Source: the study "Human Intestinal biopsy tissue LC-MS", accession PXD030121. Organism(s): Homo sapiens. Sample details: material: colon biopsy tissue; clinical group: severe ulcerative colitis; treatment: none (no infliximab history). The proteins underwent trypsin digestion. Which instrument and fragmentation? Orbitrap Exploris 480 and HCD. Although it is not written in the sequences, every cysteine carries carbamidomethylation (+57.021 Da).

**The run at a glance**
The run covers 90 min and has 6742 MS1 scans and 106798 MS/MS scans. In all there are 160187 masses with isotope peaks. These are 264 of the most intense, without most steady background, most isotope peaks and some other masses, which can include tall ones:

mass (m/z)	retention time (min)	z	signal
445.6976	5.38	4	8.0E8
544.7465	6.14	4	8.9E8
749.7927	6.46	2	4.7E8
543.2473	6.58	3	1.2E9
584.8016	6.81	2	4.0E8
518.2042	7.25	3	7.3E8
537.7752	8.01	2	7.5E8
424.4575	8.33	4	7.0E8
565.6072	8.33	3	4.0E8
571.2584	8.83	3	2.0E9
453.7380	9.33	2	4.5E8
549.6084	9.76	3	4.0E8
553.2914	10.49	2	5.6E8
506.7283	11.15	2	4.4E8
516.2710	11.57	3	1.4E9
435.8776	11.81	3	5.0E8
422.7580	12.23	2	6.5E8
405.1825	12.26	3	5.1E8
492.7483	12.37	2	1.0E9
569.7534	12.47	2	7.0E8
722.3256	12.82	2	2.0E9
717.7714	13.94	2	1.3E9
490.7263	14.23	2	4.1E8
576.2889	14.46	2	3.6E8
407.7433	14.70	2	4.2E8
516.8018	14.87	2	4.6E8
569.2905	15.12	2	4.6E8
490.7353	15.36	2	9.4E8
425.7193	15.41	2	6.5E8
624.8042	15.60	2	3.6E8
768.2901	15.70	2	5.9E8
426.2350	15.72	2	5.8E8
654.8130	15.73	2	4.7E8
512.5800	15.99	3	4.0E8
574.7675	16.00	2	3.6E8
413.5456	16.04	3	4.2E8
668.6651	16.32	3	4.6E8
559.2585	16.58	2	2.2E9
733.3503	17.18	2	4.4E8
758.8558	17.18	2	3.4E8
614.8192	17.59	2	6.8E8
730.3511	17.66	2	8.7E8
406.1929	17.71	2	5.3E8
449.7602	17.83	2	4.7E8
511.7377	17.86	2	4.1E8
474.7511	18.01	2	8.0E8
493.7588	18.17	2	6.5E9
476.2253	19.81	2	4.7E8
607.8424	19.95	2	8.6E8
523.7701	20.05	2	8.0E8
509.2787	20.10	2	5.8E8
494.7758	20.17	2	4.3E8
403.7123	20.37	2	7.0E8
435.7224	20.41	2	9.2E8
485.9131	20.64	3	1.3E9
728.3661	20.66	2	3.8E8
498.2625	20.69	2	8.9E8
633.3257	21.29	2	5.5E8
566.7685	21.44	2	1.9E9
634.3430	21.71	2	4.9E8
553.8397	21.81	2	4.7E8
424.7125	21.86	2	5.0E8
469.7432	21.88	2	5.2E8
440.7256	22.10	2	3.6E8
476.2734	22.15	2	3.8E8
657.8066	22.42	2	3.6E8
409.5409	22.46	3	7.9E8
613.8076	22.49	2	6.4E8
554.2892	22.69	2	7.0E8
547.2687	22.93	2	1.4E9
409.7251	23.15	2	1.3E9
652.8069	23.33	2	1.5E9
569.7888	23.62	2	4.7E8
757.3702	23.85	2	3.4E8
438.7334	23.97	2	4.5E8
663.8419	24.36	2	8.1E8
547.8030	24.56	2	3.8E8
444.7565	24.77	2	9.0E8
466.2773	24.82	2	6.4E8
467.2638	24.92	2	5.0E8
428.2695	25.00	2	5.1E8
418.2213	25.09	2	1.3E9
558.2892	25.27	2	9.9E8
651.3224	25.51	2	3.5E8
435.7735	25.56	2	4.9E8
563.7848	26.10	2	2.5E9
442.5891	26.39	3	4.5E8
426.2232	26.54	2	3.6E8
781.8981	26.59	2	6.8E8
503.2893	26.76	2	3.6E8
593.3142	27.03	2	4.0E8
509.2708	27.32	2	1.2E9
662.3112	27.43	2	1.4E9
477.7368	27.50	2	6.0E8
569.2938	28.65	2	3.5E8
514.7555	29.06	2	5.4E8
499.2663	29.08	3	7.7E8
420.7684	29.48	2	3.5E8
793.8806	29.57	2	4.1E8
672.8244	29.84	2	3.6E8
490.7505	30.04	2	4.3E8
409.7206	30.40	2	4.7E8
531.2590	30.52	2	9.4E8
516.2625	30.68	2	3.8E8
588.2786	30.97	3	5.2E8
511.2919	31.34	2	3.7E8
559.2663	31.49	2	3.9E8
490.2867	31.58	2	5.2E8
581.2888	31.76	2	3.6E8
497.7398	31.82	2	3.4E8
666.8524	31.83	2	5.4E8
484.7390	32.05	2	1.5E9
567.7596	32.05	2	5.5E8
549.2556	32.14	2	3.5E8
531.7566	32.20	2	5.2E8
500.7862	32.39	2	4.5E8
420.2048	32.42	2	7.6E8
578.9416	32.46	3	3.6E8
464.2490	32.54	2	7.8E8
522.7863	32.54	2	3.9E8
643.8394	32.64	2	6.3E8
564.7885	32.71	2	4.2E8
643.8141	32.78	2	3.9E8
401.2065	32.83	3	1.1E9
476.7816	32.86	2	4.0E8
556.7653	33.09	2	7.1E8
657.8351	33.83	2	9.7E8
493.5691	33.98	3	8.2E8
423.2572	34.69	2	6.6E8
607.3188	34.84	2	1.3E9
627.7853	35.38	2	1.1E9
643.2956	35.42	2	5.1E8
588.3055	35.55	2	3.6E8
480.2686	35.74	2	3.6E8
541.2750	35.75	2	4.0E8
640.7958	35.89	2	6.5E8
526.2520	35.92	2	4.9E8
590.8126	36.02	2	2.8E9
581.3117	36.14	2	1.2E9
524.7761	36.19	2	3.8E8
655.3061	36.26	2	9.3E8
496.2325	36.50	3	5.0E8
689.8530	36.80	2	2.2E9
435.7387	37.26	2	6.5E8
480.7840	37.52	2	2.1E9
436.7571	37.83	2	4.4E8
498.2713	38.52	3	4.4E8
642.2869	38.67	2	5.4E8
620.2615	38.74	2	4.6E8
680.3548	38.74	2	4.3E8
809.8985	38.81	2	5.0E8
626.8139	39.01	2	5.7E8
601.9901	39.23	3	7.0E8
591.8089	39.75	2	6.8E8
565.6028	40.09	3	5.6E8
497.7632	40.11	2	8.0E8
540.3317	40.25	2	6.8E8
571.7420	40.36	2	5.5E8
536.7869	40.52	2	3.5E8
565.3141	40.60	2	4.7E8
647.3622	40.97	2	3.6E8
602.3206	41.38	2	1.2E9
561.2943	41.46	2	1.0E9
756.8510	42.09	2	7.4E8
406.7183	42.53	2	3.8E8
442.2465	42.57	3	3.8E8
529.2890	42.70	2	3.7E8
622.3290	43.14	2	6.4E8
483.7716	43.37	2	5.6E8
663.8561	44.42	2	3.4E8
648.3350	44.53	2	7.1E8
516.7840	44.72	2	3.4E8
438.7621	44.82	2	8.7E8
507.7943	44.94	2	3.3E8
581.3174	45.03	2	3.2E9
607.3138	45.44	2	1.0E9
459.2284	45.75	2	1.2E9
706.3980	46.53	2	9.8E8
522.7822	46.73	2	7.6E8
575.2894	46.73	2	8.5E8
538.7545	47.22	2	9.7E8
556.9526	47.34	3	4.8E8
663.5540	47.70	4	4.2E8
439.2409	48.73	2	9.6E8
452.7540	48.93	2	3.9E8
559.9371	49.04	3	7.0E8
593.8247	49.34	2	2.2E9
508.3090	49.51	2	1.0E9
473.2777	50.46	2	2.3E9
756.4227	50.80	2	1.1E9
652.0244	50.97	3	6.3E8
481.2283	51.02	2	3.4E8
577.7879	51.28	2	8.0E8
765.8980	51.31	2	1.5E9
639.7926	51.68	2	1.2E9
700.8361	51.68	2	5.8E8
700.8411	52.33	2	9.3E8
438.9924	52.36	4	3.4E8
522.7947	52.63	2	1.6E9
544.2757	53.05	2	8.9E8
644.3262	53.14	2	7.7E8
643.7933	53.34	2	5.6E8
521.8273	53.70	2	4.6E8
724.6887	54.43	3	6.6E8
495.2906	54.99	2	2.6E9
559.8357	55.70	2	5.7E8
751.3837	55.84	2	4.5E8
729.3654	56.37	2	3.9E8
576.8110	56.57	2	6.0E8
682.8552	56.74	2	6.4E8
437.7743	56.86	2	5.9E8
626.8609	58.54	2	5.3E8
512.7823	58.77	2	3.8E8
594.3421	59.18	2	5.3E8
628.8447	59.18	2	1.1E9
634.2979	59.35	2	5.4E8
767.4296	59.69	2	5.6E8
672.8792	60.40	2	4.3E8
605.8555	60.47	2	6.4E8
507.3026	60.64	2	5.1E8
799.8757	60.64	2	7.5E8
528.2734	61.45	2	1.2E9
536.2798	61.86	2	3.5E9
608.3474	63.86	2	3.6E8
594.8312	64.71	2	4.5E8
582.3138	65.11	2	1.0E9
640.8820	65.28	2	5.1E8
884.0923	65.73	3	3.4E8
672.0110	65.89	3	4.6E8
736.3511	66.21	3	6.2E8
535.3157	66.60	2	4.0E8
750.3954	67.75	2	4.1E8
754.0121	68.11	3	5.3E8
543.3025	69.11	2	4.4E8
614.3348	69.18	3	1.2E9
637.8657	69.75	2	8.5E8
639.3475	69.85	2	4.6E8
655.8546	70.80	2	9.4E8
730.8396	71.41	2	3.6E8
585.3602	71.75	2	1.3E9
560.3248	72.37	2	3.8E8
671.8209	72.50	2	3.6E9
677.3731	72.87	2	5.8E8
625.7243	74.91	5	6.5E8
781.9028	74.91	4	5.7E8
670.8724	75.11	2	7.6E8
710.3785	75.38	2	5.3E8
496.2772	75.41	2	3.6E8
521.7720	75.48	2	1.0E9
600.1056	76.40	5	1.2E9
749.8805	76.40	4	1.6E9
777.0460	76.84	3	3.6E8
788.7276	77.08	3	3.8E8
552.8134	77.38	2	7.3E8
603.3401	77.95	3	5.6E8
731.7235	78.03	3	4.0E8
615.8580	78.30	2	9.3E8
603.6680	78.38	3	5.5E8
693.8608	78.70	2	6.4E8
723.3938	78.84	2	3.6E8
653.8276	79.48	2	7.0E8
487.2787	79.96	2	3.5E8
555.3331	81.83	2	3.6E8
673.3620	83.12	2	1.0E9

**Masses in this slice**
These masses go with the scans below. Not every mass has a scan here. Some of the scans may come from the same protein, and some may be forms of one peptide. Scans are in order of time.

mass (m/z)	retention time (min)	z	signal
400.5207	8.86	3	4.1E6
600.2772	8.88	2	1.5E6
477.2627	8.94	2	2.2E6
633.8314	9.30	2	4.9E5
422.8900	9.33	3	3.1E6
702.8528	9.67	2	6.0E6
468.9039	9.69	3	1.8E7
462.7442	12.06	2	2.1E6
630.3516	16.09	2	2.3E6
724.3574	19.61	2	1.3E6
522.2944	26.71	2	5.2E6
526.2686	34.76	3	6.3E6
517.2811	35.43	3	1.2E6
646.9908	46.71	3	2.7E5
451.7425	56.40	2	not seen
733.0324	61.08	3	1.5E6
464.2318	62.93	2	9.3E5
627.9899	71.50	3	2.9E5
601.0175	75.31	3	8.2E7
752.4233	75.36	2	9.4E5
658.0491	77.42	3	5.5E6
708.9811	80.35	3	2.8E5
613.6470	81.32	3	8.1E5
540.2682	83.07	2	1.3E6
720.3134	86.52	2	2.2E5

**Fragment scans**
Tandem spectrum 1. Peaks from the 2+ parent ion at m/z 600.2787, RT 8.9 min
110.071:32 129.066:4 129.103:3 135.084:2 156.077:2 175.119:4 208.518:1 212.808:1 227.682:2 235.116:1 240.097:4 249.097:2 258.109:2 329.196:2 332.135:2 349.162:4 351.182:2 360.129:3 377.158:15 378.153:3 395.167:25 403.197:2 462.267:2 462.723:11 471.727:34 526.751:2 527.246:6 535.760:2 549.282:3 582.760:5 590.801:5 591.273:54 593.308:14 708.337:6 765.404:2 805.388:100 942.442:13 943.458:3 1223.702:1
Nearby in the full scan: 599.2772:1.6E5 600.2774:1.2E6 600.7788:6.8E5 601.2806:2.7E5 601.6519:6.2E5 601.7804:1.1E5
Marked peaks: 175.119 y1, 462.267 y4, 593.308 y5, 708.337 y6, 805.388 y7, 403.197 y7++, 942.442 y8, 471.727 y8++, 535.760 y9++, 258.109 b2, 395.167 b3, 462.723 y8-H2O++, 526.751 y9-H2O++, 527.246 y9-NH3++, 240.097 b2-H2O, 377.158 b3-H2O, 591.273 precursor-H2O++, 110.071 Imm-H
Top hit: EQHPDMSVTR
Est. probability: 0.99

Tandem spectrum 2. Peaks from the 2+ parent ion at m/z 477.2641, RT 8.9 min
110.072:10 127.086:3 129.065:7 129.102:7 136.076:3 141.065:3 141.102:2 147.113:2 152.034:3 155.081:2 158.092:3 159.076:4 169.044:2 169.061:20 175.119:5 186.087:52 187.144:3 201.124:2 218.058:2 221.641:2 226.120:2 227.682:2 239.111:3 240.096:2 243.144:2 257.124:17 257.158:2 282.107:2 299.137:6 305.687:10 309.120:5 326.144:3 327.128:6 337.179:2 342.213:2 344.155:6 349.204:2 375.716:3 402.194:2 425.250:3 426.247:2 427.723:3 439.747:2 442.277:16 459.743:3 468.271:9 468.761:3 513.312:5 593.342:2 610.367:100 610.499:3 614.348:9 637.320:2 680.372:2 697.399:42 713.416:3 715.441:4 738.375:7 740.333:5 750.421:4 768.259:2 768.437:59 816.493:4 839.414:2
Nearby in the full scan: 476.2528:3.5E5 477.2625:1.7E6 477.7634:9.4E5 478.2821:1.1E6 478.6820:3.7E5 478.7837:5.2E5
Marked peaks: 175.119 y1, 442.277 y4, 513.312 y5, 257.158 y5++, 610.367 y6, 305.687 y6++, 697.399 y7, 349.204 y7++, 768.437 y8, 186.087 b2, 257.124 b3, 344.155 b4, 425.250 y4-NH3, 593.342 y6-NH3, 680.372 y7-NH3, 750.421 y8-H2O, 375.716 y8-H2O++, 439.747 y9-H2O++, 169.061 b2-NH3, 239.111 b3-H2O, 240.096 b3-NH3, 326.144 b4-H2O, 327.128 b4-NH3, 158.092 a2, 141.065 int AS-H2O, 159.076 int AS
Top hit: GQASPAPAVR
Est. probability: 0.99

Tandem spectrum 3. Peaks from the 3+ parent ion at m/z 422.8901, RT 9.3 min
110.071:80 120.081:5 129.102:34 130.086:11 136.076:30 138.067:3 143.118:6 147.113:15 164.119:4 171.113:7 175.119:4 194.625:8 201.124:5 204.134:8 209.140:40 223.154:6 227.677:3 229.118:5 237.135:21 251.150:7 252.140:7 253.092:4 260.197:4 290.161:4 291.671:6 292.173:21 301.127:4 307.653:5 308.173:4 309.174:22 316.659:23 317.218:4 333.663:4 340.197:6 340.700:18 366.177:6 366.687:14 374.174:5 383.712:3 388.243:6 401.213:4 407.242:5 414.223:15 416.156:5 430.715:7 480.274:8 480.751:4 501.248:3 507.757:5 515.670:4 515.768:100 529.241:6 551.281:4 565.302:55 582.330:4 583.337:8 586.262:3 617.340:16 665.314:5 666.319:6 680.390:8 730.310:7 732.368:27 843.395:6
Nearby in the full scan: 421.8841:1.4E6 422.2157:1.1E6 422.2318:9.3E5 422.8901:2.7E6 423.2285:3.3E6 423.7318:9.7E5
Marked peaks: 175.119 y1, 388.243 y3, 194.625 y3++, 252.140 y4++, 316.659 y5++, 374.174 y6++, 430.715 y7++, 515.768 y9++, 565.302 y10++, 237.135 b2, 308.173 b3, 407.242 b4, 307.653 y5-H2O++, 730.310 y6-NH3, 843.395 y7-NH3, 290.161 b3-H2O, 617.340 b6-H2O, 309.174 b6-H2O++, 209.140 a2, 143.118 int VA-CO, 171.113 int VA, 110.071 Imm-H
Top hit: HVAVLDEDRGR
Est. probability: 0.99
Further peaks fit a co-eluting peptide: IDHYLGK, 2+, precursor 423.23. Ions: 147.113 y1, 204.134 y2, 229.118 b2, 317.218 y3, 366.177 b3, 529.241 b4, 732.368 y6

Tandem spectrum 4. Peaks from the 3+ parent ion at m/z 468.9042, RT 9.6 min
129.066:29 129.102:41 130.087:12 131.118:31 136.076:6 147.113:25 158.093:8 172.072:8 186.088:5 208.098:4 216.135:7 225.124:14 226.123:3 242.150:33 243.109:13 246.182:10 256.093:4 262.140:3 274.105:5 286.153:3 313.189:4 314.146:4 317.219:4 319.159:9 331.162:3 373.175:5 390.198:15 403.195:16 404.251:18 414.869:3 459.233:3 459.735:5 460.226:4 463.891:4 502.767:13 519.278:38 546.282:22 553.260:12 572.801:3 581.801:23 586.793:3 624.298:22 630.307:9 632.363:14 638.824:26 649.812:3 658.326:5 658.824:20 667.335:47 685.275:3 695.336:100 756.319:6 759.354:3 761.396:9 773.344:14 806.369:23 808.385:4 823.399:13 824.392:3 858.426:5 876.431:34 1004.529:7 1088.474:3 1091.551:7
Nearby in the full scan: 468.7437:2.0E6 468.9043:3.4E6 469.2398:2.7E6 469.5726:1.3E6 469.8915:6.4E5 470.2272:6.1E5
Marked peaks: 147.113 y1, 246.182 y2, 317.219 y3, 404.251 y4, 519.278 y5, 632.363 y6, 876.431 y8, 1004.529 y9, 502.767 y9++, 1091.551 y10, 546.282 y10++, 581.801 y11++, 638.824 y12++, 667.335 y13++, 129.066 b2, 243.109 b3, 314.146 b4, 773.344 b8, 129.102 y1-H2O, 130.087 y1-NH3, 858.426 y8-H2O, 572.801 y11-H2O++, 630.307 y12-NH3++, 658.326 y13-H2O++, 658.824 y13-NH3++, 756.319 b8-NH3, 286.153 a4, 158.093 int NA-CO, 172.072 int GN, 186.088 int NA, 216.135 int SK, 256.093 int DSA-H2O, 274.105 int DSA, 331.162 int SKD, 373.175 int KDE
Top hit: AGNASKDEIDSAVK
Est. probability: 0.99

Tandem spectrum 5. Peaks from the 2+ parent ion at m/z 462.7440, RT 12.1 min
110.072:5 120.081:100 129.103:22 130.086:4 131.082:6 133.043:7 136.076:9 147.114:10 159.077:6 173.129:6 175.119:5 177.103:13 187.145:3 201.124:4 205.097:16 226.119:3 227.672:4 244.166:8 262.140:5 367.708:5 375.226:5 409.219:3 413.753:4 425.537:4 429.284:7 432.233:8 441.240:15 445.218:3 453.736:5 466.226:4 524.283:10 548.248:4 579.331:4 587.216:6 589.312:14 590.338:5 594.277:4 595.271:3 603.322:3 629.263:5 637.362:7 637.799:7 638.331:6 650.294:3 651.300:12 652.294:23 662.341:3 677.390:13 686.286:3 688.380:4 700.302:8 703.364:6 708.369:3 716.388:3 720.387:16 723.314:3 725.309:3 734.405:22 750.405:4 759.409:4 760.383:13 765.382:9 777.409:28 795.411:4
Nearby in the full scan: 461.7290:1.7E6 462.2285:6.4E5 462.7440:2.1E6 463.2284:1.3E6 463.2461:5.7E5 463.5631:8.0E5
Marked peaks: 147.114 y1, 262.140 y2, 375.226 y3, 720.387 y6, 777.409 y7, 205.097 b2, 129.103 y1-H2O, 130.086 y1-NH3, 703.364 y6-NH3, 759.409 y7-H2O, 760.383 y7-NH3, 177.103 a2, 453.736 precursor-H2O++, 120.081 Imm-F
Top hit: FGSSK[Carbamyl]IDK
Est. probability: 0.85

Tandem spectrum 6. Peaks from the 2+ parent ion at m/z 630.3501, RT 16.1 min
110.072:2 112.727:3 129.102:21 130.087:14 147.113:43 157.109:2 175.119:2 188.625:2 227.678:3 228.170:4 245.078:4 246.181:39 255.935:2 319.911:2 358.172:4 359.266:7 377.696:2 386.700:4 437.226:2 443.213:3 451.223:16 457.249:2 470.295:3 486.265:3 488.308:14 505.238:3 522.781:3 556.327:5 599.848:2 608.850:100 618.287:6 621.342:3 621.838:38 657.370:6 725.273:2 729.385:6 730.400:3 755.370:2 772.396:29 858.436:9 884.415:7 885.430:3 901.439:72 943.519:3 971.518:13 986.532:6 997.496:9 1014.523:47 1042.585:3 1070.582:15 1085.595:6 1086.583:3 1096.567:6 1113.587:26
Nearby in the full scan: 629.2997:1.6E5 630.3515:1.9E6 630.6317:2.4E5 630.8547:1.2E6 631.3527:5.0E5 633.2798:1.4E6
Marked peaks: 147.113 y1, 246.181 y2, 359.266 y3, 488.308 y4, 457.249 b3, 657.370 b5, 772.396 b6, 386.700 b6++, 901.439 b7, 451.223 b7++, 1014.523 b8, 1113.587 b9, 129.102 y1-H2O, 130.087 y1-NH3, 228.170 y2-H2O, 470.295 y4-H2O, 1085.595 y9-H2O, 755.370 b6-NH3, 377.696 b6-H2O++, 884.415 b7-NH3, 997.496 b8-NH3, 1096.567 b9-NH3, 986.532 a8, 621.342 precursor-H2O++, 621.838 precursor-NH3++, 245.078 int DE
Top hit: RK[Carbamyl]EVTDEIVK
Est. probability: 0.90

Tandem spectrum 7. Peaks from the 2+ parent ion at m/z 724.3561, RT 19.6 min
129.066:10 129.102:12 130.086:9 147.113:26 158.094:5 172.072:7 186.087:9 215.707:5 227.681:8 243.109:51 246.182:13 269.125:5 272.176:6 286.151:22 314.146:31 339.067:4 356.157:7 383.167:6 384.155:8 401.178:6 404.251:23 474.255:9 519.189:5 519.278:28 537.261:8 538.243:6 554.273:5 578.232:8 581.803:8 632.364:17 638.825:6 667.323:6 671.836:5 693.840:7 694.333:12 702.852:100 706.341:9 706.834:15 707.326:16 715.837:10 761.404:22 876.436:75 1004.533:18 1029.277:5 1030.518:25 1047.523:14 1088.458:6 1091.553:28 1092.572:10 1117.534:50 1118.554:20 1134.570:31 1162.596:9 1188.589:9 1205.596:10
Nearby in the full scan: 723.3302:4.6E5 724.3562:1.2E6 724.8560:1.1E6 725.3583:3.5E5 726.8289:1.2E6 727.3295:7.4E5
Against scan 4, the neutral mass is about 43.01 Da heavier. The peaks in common include that scan's b3, b4, y1, y2, y4, y5, y6 and y8. Shifted by that mass: scan 4's y9 to 1047.523, y10 to 1134.570.
Marked peaks: 147.113 y1, 246.182 y2, 404.251 y4, 519.278 y5, 632.364 y6, 761.404 y7, 876.436 y8, 1047.523 y9, 1134.570 y10, 1205.596 y11, 129.066 b2, 243.109 b3, 314.146 b4, 401.178 b5, 129.102 y1-H2O, 130.086 y1-NH3, 1117.534 y10-NH3, 383.167 b5-H2O, 384.155 b5-NH3, 554.273 b6-H2O, 286.151 a4, 715.837 precursor-NH3++, 158.094 int NA-CO, 172.072 int GN, 186.087 int NA
Top hit: AGNASK[Carbamyl]DEIDSAVK
Est. probability: 0.90

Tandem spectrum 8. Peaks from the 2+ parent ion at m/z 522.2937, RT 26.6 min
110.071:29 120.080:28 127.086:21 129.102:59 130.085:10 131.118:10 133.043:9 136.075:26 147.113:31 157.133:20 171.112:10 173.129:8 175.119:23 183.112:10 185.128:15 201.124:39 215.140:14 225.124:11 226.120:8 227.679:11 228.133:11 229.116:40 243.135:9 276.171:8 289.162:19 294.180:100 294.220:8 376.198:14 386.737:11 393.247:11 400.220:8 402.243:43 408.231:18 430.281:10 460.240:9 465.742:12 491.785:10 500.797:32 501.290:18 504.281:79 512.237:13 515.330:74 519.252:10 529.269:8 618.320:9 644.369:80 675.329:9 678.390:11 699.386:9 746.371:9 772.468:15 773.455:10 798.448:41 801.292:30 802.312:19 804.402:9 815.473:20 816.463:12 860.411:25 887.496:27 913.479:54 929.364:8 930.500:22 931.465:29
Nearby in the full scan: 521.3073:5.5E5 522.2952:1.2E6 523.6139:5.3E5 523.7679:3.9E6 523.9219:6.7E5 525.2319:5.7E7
Marked peaks: 175.119 y1, 289.162 y2, 402.243 y3, 515.330 y4, 644.369 y5, 815.473 y6, 930.500 y7, 229.116 b2, 400.220 b3, 798.448 y6-NH3, 913.479 y7-NH3, 512.237 b4-NH3, 201.124 a2
Top hit: IDK[Carbamyl]ELINR
Est. probability: 0.80
Other contenders: [Carbamyl]-IDKELINR, 0.05
The peaks do not settle the modification site.

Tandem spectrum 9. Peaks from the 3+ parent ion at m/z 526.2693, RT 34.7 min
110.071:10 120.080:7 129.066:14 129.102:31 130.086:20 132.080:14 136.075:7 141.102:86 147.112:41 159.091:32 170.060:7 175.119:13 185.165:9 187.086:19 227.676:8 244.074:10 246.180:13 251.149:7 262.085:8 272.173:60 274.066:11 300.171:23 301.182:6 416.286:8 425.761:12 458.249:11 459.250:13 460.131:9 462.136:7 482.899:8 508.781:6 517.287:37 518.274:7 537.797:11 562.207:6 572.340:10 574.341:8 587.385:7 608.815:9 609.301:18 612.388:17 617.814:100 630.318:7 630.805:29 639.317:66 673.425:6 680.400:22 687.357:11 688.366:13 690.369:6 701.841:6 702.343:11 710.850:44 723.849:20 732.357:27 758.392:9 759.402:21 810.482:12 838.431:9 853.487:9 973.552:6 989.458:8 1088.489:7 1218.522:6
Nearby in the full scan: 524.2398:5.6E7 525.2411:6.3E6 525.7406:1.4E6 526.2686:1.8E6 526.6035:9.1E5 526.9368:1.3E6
Marked peaks: 147.112 y1, 246.180 y2, 416.286 y4, 587.385 y5, 853.487 y7, 508.781 y8++, 639.317 y10++, 732.357 y11++, 300.171 b2, 1218.522 b9, 129.102 y1-H2O, 130.086 y1-NH3, 630.318 y10-H2O++, 630.805 y10-NH3++, 723.849 y11-NH3++, 272.173 a2, 562.207 int CTYH, 110.071 Imm-H, 136.075 Imm-Y, 159.091 Imm-W
Top hit: LWCTYHEK[Carbamyl]GLVK
Est. probability: 0.75

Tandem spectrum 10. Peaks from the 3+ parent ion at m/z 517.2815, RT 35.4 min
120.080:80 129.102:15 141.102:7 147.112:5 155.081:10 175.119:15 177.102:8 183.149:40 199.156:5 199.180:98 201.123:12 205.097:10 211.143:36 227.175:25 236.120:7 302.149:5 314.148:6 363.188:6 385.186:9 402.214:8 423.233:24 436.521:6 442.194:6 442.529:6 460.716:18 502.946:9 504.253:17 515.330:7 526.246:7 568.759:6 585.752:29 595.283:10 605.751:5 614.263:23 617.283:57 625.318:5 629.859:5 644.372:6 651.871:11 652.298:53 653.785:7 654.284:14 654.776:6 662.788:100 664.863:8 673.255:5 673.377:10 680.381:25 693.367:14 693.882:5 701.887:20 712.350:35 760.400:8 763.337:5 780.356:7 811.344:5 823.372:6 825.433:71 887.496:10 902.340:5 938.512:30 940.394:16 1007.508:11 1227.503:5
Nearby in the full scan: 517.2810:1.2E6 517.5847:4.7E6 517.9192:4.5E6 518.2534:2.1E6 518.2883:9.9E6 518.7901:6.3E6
Marked peaks: 175.119 y1, 515.330 y4, 644.372 y5, 887.496 y7, 629.859 y10++, 673.377 y11++, 701.887 y12++, 205.097 b2, 664.863 y11-NH3++, 693.367 y12-NH3++, 177.102 a2, 120.080 Imm-F
Top hit: FGSSK[Carbamyl]IDKELINR
Est. probability: 0.55
Other contenders: FGSSKIDK[Carbamyl]ELINR, 0.20
The peaks do not settle the modification site.

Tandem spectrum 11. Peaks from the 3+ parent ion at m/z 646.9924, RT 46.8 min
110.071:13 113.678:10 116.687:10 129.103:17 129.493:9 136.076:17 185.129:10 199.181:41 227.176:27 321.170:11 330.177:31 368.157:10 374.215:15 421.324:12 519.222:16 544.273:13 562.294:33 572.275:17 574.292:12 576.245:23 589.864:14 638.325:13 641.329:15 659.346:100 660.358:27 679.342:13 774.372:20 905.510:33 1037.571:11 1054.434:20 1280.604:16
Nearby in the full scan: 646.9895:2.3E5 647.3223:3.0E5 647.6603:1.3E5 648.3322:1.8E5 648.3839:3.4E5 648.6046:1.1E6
Marked peaks: 374.215 y4, 562.294 y6, 659.346 y7, 330.177 y7++, 774.372 y8, 227.176 b2, 905.510 b8, 641.329 y7-H2O, 321.170 y7-H2O++, 574.292 b10-H2O++, 199.181 a2, 110.071 Imm-H
Top hit: ILLEHVAEMEDPSTGAAR
Est. probability: 0.90

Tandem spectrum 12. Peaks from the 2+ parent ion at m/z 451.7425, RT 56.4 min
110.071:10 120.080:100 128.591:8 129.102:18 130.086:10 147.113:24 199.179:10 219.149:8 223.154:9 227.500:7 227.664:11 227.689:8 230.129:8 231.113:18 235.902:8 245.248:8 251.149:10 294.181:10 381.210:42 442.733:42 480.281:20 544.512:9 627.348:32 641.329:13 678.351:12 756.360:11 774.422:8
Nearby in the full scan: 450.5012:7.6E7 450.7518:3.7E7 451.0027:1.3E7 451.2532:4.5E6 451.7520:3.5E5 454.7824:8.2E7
Marked peaks: 147.113 y1, 294.181 y2, 381.210 y3, 480.281 y4, 627.348 y5, 774.422 y6, 129.102 y1-H2O, 130.086 y1-NH3, 442.733 precursor-H2O++, 120.080 Imm-F
Top hit: QFFVSFK
Est. probability: 0.99

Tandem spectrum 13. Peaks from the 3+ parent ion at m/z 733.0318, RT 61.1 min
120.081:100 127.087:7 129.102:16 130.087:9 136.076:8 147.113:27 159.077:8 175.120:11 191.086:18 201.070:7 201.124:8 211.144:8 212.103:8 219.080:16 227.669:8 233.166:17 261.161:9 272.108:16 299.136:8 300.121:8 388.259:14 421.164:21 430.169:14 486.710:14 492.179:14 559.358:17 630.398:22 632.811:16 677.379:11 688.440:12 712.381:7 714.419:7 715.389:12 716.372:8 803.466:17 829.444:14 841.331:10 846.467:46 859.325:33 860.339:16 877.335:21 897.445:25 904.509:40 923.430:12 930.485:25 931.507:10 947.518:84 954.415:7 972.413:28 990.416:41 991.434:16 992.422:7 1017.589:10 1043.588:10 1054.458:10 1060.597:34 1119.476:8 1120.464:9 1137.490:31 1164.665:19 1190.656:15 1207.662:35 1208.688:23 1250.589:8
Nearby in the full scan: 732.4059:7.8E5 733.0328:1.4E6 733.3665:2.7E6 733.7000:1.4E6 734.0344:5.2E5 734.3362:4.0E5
Marked peaks: 147.113 y1, 388.259 y3, 559.358 y4, 630.398 y5, 846.467 y7, 947.518 y8, 1060.597 y9, 1207.662 y10, 219.080 b2, 492.179 b5, 877.335 b9, 990.416 b10, 1137.490 b11, 1250.589 b12, 129.102 y1-H2O, 130.087 y1-NH3, 714.419 y6-NH3, 829.444 y7-NH3, 930.485 y8-NH3, 1043.588 y9-NH3, 1190.656 y10-NH3, 201.070 b2-H2O, 272.108 b3-H2O, 859.325 b9-H2O, 972.413 b10-H2O, 1119.476 b11-H2O, 1120.464 b11-NH3, 191.086 a2, 159.077 int SA, 201.124 int SI, 212.103 int PN, 233.166 int IF-CO, 261.161 int IF, 299.136 int PNS, 300.121 int SDP, 120.081 Imm-F
Top hit: MSASDPNSSIFLTDTAK[Carbamyl]QIK
Est. probability: 0.90

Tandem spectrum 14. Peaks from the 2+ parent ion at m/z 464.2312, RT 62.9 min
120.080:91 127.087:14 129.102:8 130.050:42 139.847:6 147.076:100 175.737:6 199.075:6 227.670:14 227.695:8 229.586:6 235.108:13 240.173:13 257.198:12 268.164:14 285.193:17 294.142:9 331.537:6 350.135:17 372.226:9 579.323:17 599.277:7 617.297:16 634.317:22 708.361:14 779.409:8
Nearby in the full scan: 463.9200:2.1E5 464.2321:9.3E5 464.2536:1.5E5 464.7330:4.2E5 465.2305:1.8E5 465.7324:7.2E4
Marked peaks: 147.076 y1, 294.142 y2, 285.193 b2, 372.226 b3, 634.317 b5, 130.050 y1-NH3, 268.164 b2-NH3, 617.297 b5-NH3, 257.198 a2, 235.108 int SF, 350.135 int SFD, 120.080 Imm-F
Top hit: K[Carbamyl]LSFDFQ
Est. probability: 0.65
Other contenders: [Carbamyl]-KLSFDFQ, 0.20
The peaks do not settle the modification site.

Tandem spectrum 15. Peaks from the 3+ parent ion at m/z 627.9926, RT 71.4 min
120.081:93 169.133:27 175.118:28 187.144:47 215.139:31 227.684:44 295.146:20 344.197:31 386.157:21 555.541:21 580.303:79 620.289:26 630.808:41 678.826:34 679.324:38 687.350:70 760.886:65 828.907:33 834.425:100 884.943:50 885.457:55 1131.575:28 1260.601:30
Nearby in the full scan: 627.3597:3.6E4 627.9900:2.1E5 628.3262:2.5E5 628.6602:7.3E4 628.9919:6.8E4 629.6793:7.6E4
Marked peaks: 175.118 y1, 1131.575 y9, 1260.601 y10, 630.808 y10++, 687.350 y11++, 760.886 y12++, 834.425 y13++, 884.943 y14++, 215.139 b2, 678.826 y11-NH3++, 344.197 b3-H2O, 187.144 a2, 295.146 int FF, 120.081 Imm-F, 679.324 y11-NH3++ iso1
Top hit: LTFFLEDDDKLEQIR
Est. probability: 0.99

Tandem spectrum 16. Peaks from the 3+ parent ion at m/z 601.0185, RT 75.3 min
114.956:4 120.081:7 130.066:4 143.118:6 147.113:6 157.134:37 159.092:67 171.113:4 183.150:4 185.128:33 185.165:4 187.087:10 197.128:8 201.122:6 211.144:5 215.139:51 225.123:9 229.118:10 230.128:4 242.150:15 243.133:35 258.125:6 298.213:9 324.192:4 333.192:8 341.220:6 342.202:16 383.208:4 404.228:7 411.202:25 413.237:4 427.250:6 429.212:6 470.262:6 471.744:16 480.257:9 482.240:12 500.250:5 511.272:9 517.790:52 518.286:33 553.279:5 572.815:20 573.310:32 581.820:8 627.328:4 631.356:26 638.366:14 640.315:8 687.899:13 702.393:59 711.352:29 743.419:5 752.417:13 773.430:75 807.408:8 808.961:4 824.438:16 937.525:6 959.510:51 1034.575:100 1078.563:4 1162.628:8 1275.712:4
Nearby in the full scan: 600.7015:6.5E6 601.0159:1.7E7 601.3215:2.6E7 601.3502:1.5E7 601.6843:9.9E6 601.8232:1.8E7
Marked peaks: 511.272 y4, 640.315 y5, 711.352 y6, 824.438 y7, 937.525 y8, 1034.575 y9, 517.790 y9++, 1162.628 y10, 581.820 y10++, 1275.712 y11, 638.366 y11++, 687.899 y12++, 752.417 y13++, 808.961 y14++, 185.128 b2, 298.213 b3, 427.250 b4, 807.408 y7-NH3, 572.815 y10-H2O++, 573.310 y10-NH3++, 743.419 y13-H2O++, 157.134 a2, 183.150 int PL-CO, 201.122 int EV-CO, 211.144 int PL, 229.118 int EV, 242.150 int LQ, 324.192 int IEV-H2O, 341.220 int VLQ, 342.202 int IEV, 470.262 int EVLQ
Top hit: ALIEVLQPLIAEHQAR
Est. probability: 0.99
Further peaks fit a co-eluting peptide: ELWAALNAWK, 2+, precursor 601.32. Ions: 147.113 y1, 243.133 b2, 333.192 y2, 404.228 y3, 429.212 b3, 500.250 b4, 631.356 y5, 702.393 y6, 773.430 y7, 959.510 y8

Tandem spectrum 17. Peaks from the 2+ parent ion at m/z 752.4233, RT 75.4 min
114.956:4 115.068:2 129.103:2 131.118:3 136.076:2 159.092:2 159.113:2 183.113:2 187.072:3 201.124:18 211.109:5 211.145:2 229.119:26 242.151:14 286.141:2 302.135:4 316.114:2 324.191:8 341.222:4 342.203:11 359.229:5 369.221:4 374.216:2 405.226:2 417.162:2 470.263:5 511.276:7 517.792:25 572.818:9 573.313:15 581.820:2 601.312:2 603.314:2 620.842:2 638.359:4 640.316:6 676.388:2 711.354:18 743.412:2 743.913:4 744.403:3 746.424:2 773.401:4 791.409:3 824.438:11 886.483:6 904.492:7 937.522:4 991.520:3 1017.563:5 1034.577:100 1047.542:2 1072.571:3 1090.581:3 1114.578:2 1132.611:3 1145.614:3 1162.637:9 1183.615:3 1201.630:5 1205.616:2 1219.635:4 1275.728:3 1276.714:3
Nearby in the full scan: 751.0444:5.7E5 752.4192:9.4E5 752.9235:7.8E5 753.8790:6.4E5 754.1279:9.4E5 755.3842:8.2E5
Compared with scan 16, the neutral mass is about 297.20 Da lighter. Recurring here: that scan's y7, y8, y9, y9++, y10, y10++, y11 and y11++.
Marked peaks: 374.216 y3, 511.276 y4, 640.316 y5, 711.354 y6, 824.438 y7, 937.522 y8, 1034.577 y9, 517.792 y9++, 1162.637 y10, 581.820 y10++, 1275.728 y11, 638.359 y11++, 229.119 b2, 342.203 b3, 470.263 b4, 1145.614 y10-NH3, 572.818 y10-H2O++, 573.313 y10-NH3++, 211.109 b2-H2O, 324.191 b3-H2O, 620.842 b11-H2O++, 201.124 a2, 743.412 precursor-H2O++, 743.913 precursor-NH3++, 211.145 int PL, 242.151 int LQ, 341.222 int VLQ
Top hit: EVLQPLIAEHQAR
Est. probability: 0.99

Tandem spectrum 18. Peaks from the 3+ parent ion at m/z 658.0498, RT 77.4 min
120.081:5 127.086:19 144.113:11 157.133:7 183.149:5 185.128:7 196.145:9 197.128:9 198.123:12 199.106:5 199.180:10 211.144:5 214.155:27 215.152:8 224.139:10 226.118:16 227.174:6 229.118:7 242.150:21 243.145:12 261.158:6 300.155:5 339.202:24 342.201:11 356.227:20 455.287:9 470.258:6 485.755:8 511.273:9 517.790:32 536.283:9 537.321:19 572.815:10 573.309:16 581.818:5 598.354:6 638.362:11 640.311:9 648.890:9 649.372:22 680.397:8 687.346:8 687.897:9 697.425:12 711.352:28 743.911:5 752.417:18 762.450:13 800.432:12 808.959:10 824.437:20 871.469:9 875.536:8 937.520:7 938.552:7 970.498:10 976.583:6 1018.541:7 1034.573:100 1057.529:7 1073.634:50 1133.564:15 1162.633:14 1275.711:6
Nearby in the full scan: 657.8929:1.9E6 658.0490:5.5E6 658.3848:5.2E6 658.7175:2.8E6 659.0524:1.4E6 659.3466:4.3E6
Relative to scan 16, the neutral mass is about 171.09 Da heavier. The peaks in common include scan 16's y9++, y10, y10++, y11, y11++, y12++, y13++ and y14++. Moved by the same mass: that scan's b2 to 356.227 (b3 here), b4 to 598.354 (b5 here).
Marked peaks: 511.273 y4, 640.311 y5, 711.352 y6, 824.437 y7, 937.520 y8, 1034.573 y9, 517.790 y9++, 1162.633 y10, 581.818 y10++, 1275.711 y11, 638.362 y11++, 687.897 y12++, 752.417 y13++, 808.959 y14++, 243.145 b2, 356.227 b3, 598.354 b5, 697.425 b6, 572.815 y10-H2O++, 573.309 y10-NH3++, 226.118 b2-NH3, 339.202 b3-NH3, 680.397 b6-NH3, 144.113 a1, 215.152 a2, 157.133 int AL-CO, 183.149 int PL-CO, 185.128 int AL, 199.180 int LI-CO, 211.144 int PL, 214.155 int LQ-CO, 227.174 int LI, 229.118 int EV, 242.150 int LQ, 342.201 int IEV, 455.287 int LIEV, 470.258 int EVLQ
Top hit: K[Carbamyl]ALIEVLQPLIAEHQAR
Est. probability: 0.80
Other contenders: [Carbamyl]-KALIEVLQPLIAEHQAR, 0.10
The peaks do not settle the modification site.

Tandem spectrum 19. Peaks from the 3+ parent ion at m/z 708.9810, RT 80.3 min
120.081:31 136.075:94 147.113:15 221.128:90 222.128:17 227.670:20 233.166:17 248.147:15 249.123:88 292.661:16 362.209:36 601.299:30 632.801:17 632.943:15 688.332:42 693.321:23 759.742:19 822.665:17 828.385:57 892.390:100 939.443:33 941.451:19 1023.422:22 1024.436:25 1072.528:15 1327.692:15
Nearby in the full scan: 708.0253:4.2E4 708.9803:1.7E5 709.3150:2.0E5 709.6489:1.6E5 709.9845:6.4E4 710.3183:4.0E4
Marked peaks: 147.113 y1, 601.299 y5, 688.332 y6, 892.390 y8, 1023.422 y9, 249.123 b2, 362.209 b3, 939.443 b8, 828.385 y8-CH4SO, 693.321 b6-H2O, 221.128 a2, 120.081 Imm-F, 136.075 Imm-Y
Top hit: TFIFSDLDYMGM[Oxidation]SSGFYK
Est. probability: 0.90

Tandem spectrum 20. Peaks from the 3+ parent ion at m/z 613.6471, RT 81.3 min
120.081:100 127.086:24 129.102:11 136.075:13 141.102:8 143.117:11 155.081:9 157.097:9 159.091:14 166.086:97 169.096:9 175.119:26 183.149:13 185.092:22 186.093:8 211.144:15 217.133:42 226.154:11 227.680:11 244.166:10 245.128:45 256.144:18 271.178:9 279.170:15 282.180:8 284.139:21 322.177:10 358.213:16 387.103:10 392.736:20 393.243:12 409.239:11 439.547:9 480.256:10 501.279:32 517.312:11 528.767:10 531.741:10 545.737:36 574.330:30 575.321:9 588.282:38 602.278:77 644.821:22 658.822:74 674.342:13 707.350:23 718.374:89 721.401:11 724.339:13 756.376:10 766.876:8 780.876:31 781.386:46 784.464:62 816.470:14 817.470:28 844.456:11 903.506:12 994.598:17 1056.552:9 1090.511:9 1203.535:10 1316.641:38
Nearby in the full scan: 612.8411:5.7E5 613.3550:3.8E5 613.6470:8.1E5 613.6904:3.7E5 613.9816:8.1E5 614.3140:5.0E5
Marked peaks: 166.086 y1, 279.170 y2, 155.081 b2, 545.737 b11++, 602.278 b12++, 1316.641 b13, 658.822 b13++, 707.350 b14++, 780.876 b15++, 127.086 a2, 358.213 int IPF, 120.081 Imm-F
Top hit: GPSSEAMHVGHLIPFIF
Est. probability: 0.90

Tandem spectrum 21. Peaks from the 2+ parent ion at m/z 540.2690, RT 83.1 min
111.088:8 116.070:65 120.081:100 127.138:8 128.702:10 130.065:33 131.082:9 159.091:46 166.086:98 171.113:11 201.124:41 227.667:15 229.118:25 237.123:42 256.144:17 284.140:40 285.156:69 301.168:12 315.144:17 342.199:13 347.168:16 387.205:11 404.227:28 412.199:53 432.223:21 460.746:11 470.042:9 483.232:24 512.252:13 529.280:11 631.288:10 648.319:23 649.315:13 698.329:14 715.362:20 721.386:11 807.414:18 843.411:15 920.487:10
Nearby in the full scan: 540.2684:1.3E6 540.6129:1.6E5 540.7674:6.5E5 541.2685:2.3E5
Marked peaks: 166.086 y1, 237.123 y2, 648.319 y5, 171.113 b2, 285.156 b3, 432.223 b4, 529.280 b5, 715.362 b6, 843.411 b7, 347.168 y3-H2O, 631.288 y5-NH3, 512.252 b5-NH3, 698.329 b6-NH3, 404.227 a4, 256.144 int PW-CO, 284.140 int PW, 315.144 int WQ, 412.199 int PWQ, 483.232 int PWQA, 120.081 Imm-F, 159.091 Imm-W
Top hit: LGNFPWQAF
Est. probability: 0.99

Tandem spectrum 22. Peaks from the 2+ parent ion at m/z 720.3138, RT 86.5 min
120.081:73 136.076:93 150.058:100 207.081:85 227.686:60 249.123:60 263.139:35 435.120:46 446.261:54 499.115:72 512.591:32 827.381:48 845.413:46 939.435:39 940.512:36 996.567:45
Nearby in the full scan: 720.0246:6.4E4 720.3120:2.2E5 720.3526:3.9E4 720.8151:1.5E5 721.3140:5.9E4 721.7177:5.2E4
Compared with scan 19, the neutral mass is about 685.31 Da lighter. Recurring here: scan 19's b2 and b8. Moved by the same mass: scan 19's y8 to 207.081 (y2 here).
Marked peaks: 150.058 y1, 207.081 y2, 249.123 b2, 939.435 b8, 120.081 Imm-F, 136.076 Imm-Y
Top hit: TFIFSDLDYMGM
Est. probability: 0.85

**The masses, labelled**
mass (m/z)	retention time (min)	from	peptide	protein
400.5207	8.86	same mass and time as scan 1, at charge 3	EQHPDMSVTR	EPB41L2
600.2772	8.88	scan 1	EQHPDMSVTR	EPB41L2
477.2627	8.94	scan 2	GQASPAPAVR	HK3
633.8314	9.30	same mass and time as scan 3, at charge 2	HVAVLDEDRGR	HK3
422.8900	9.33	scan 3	HVAVLDEDRGR	HK3
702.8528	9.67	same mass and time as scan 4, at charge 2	AGNASKDEIDSAVK	WARS1
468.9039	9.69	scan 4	AGNASKDEIDSAVK	WARS1
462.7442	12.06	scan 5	FGSSK[Carbamyl]IDK	WARS1
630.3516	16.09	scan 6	RK[Carbamyl]EVTDEIVK	WARS1
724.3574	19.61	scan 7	AGNASK[Carbamyl]DEIDSAVK	WARS1
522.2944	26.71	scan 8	IDK[Carbamyl]ELINR (site uncertain)	WARS1
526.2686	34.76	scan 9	LWCTYHEK[Carbamyl]GLVK (uncertain)	AKR1B1, if the peptide is right
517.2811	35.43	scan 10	FGSSK[Carbamyl]IDKELINR (uncertain)	WARS1, if the peptide is right
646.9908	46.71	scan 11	ILLEHVAEMEDPSTGAAR	HK3
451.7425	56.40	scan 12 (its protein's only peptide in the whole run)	QFFVSFK	INHBA (rests on one peptide)
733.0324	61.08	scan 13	MSASDPNSSIFLTDTAK[Carbamyl]QIK	WARS1
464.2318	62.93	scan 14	K[Carbamyl]LSFDFQ (site uncertain)	WARS1
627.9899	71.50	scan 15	LTFFLEDDDKLEQIR	WARS1
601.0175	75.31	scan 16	ALIEVLQPLIAEHQAR	WARS1
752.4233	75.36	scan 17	EVLQPLIAEHQAR	WARS1
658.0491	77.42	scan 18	K[Carbamyl]ALIEVLQPLIAEHQAR (site uncertain)	WARS1
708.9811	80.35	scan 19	TFIFSDLDYMGM[Oxidation]SSGFYK	WARS1
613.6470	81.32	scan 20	GPSSEAMHVGHLIPFIF	WARS1
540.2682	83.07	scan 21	LGNFPWQAF	C1RL
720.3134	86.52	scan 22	TFIFSDLDYMGM	WARS1

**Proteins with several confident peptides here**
- Scans 2, 3 and 11: 3 peptides of Hexokinase-3 (HK3, P52790). These scans cover residues 64-73, 257-267 and 347-364 of its 923 residues.
- Scans 4, 5, 6, 7, 8, 13, 14, 15, 16, 17, 18, 19, 20 and 22: 13 peptides of Tryptophan--tRNA ligase, cytoplasmic (WARS1, P23381). These scans cover residues 28-41, 107-119, 163-179, 232-249, 350-369, 403-417, 432-458 and 465-471 of its 471 residues. Scan 10 may belong here too.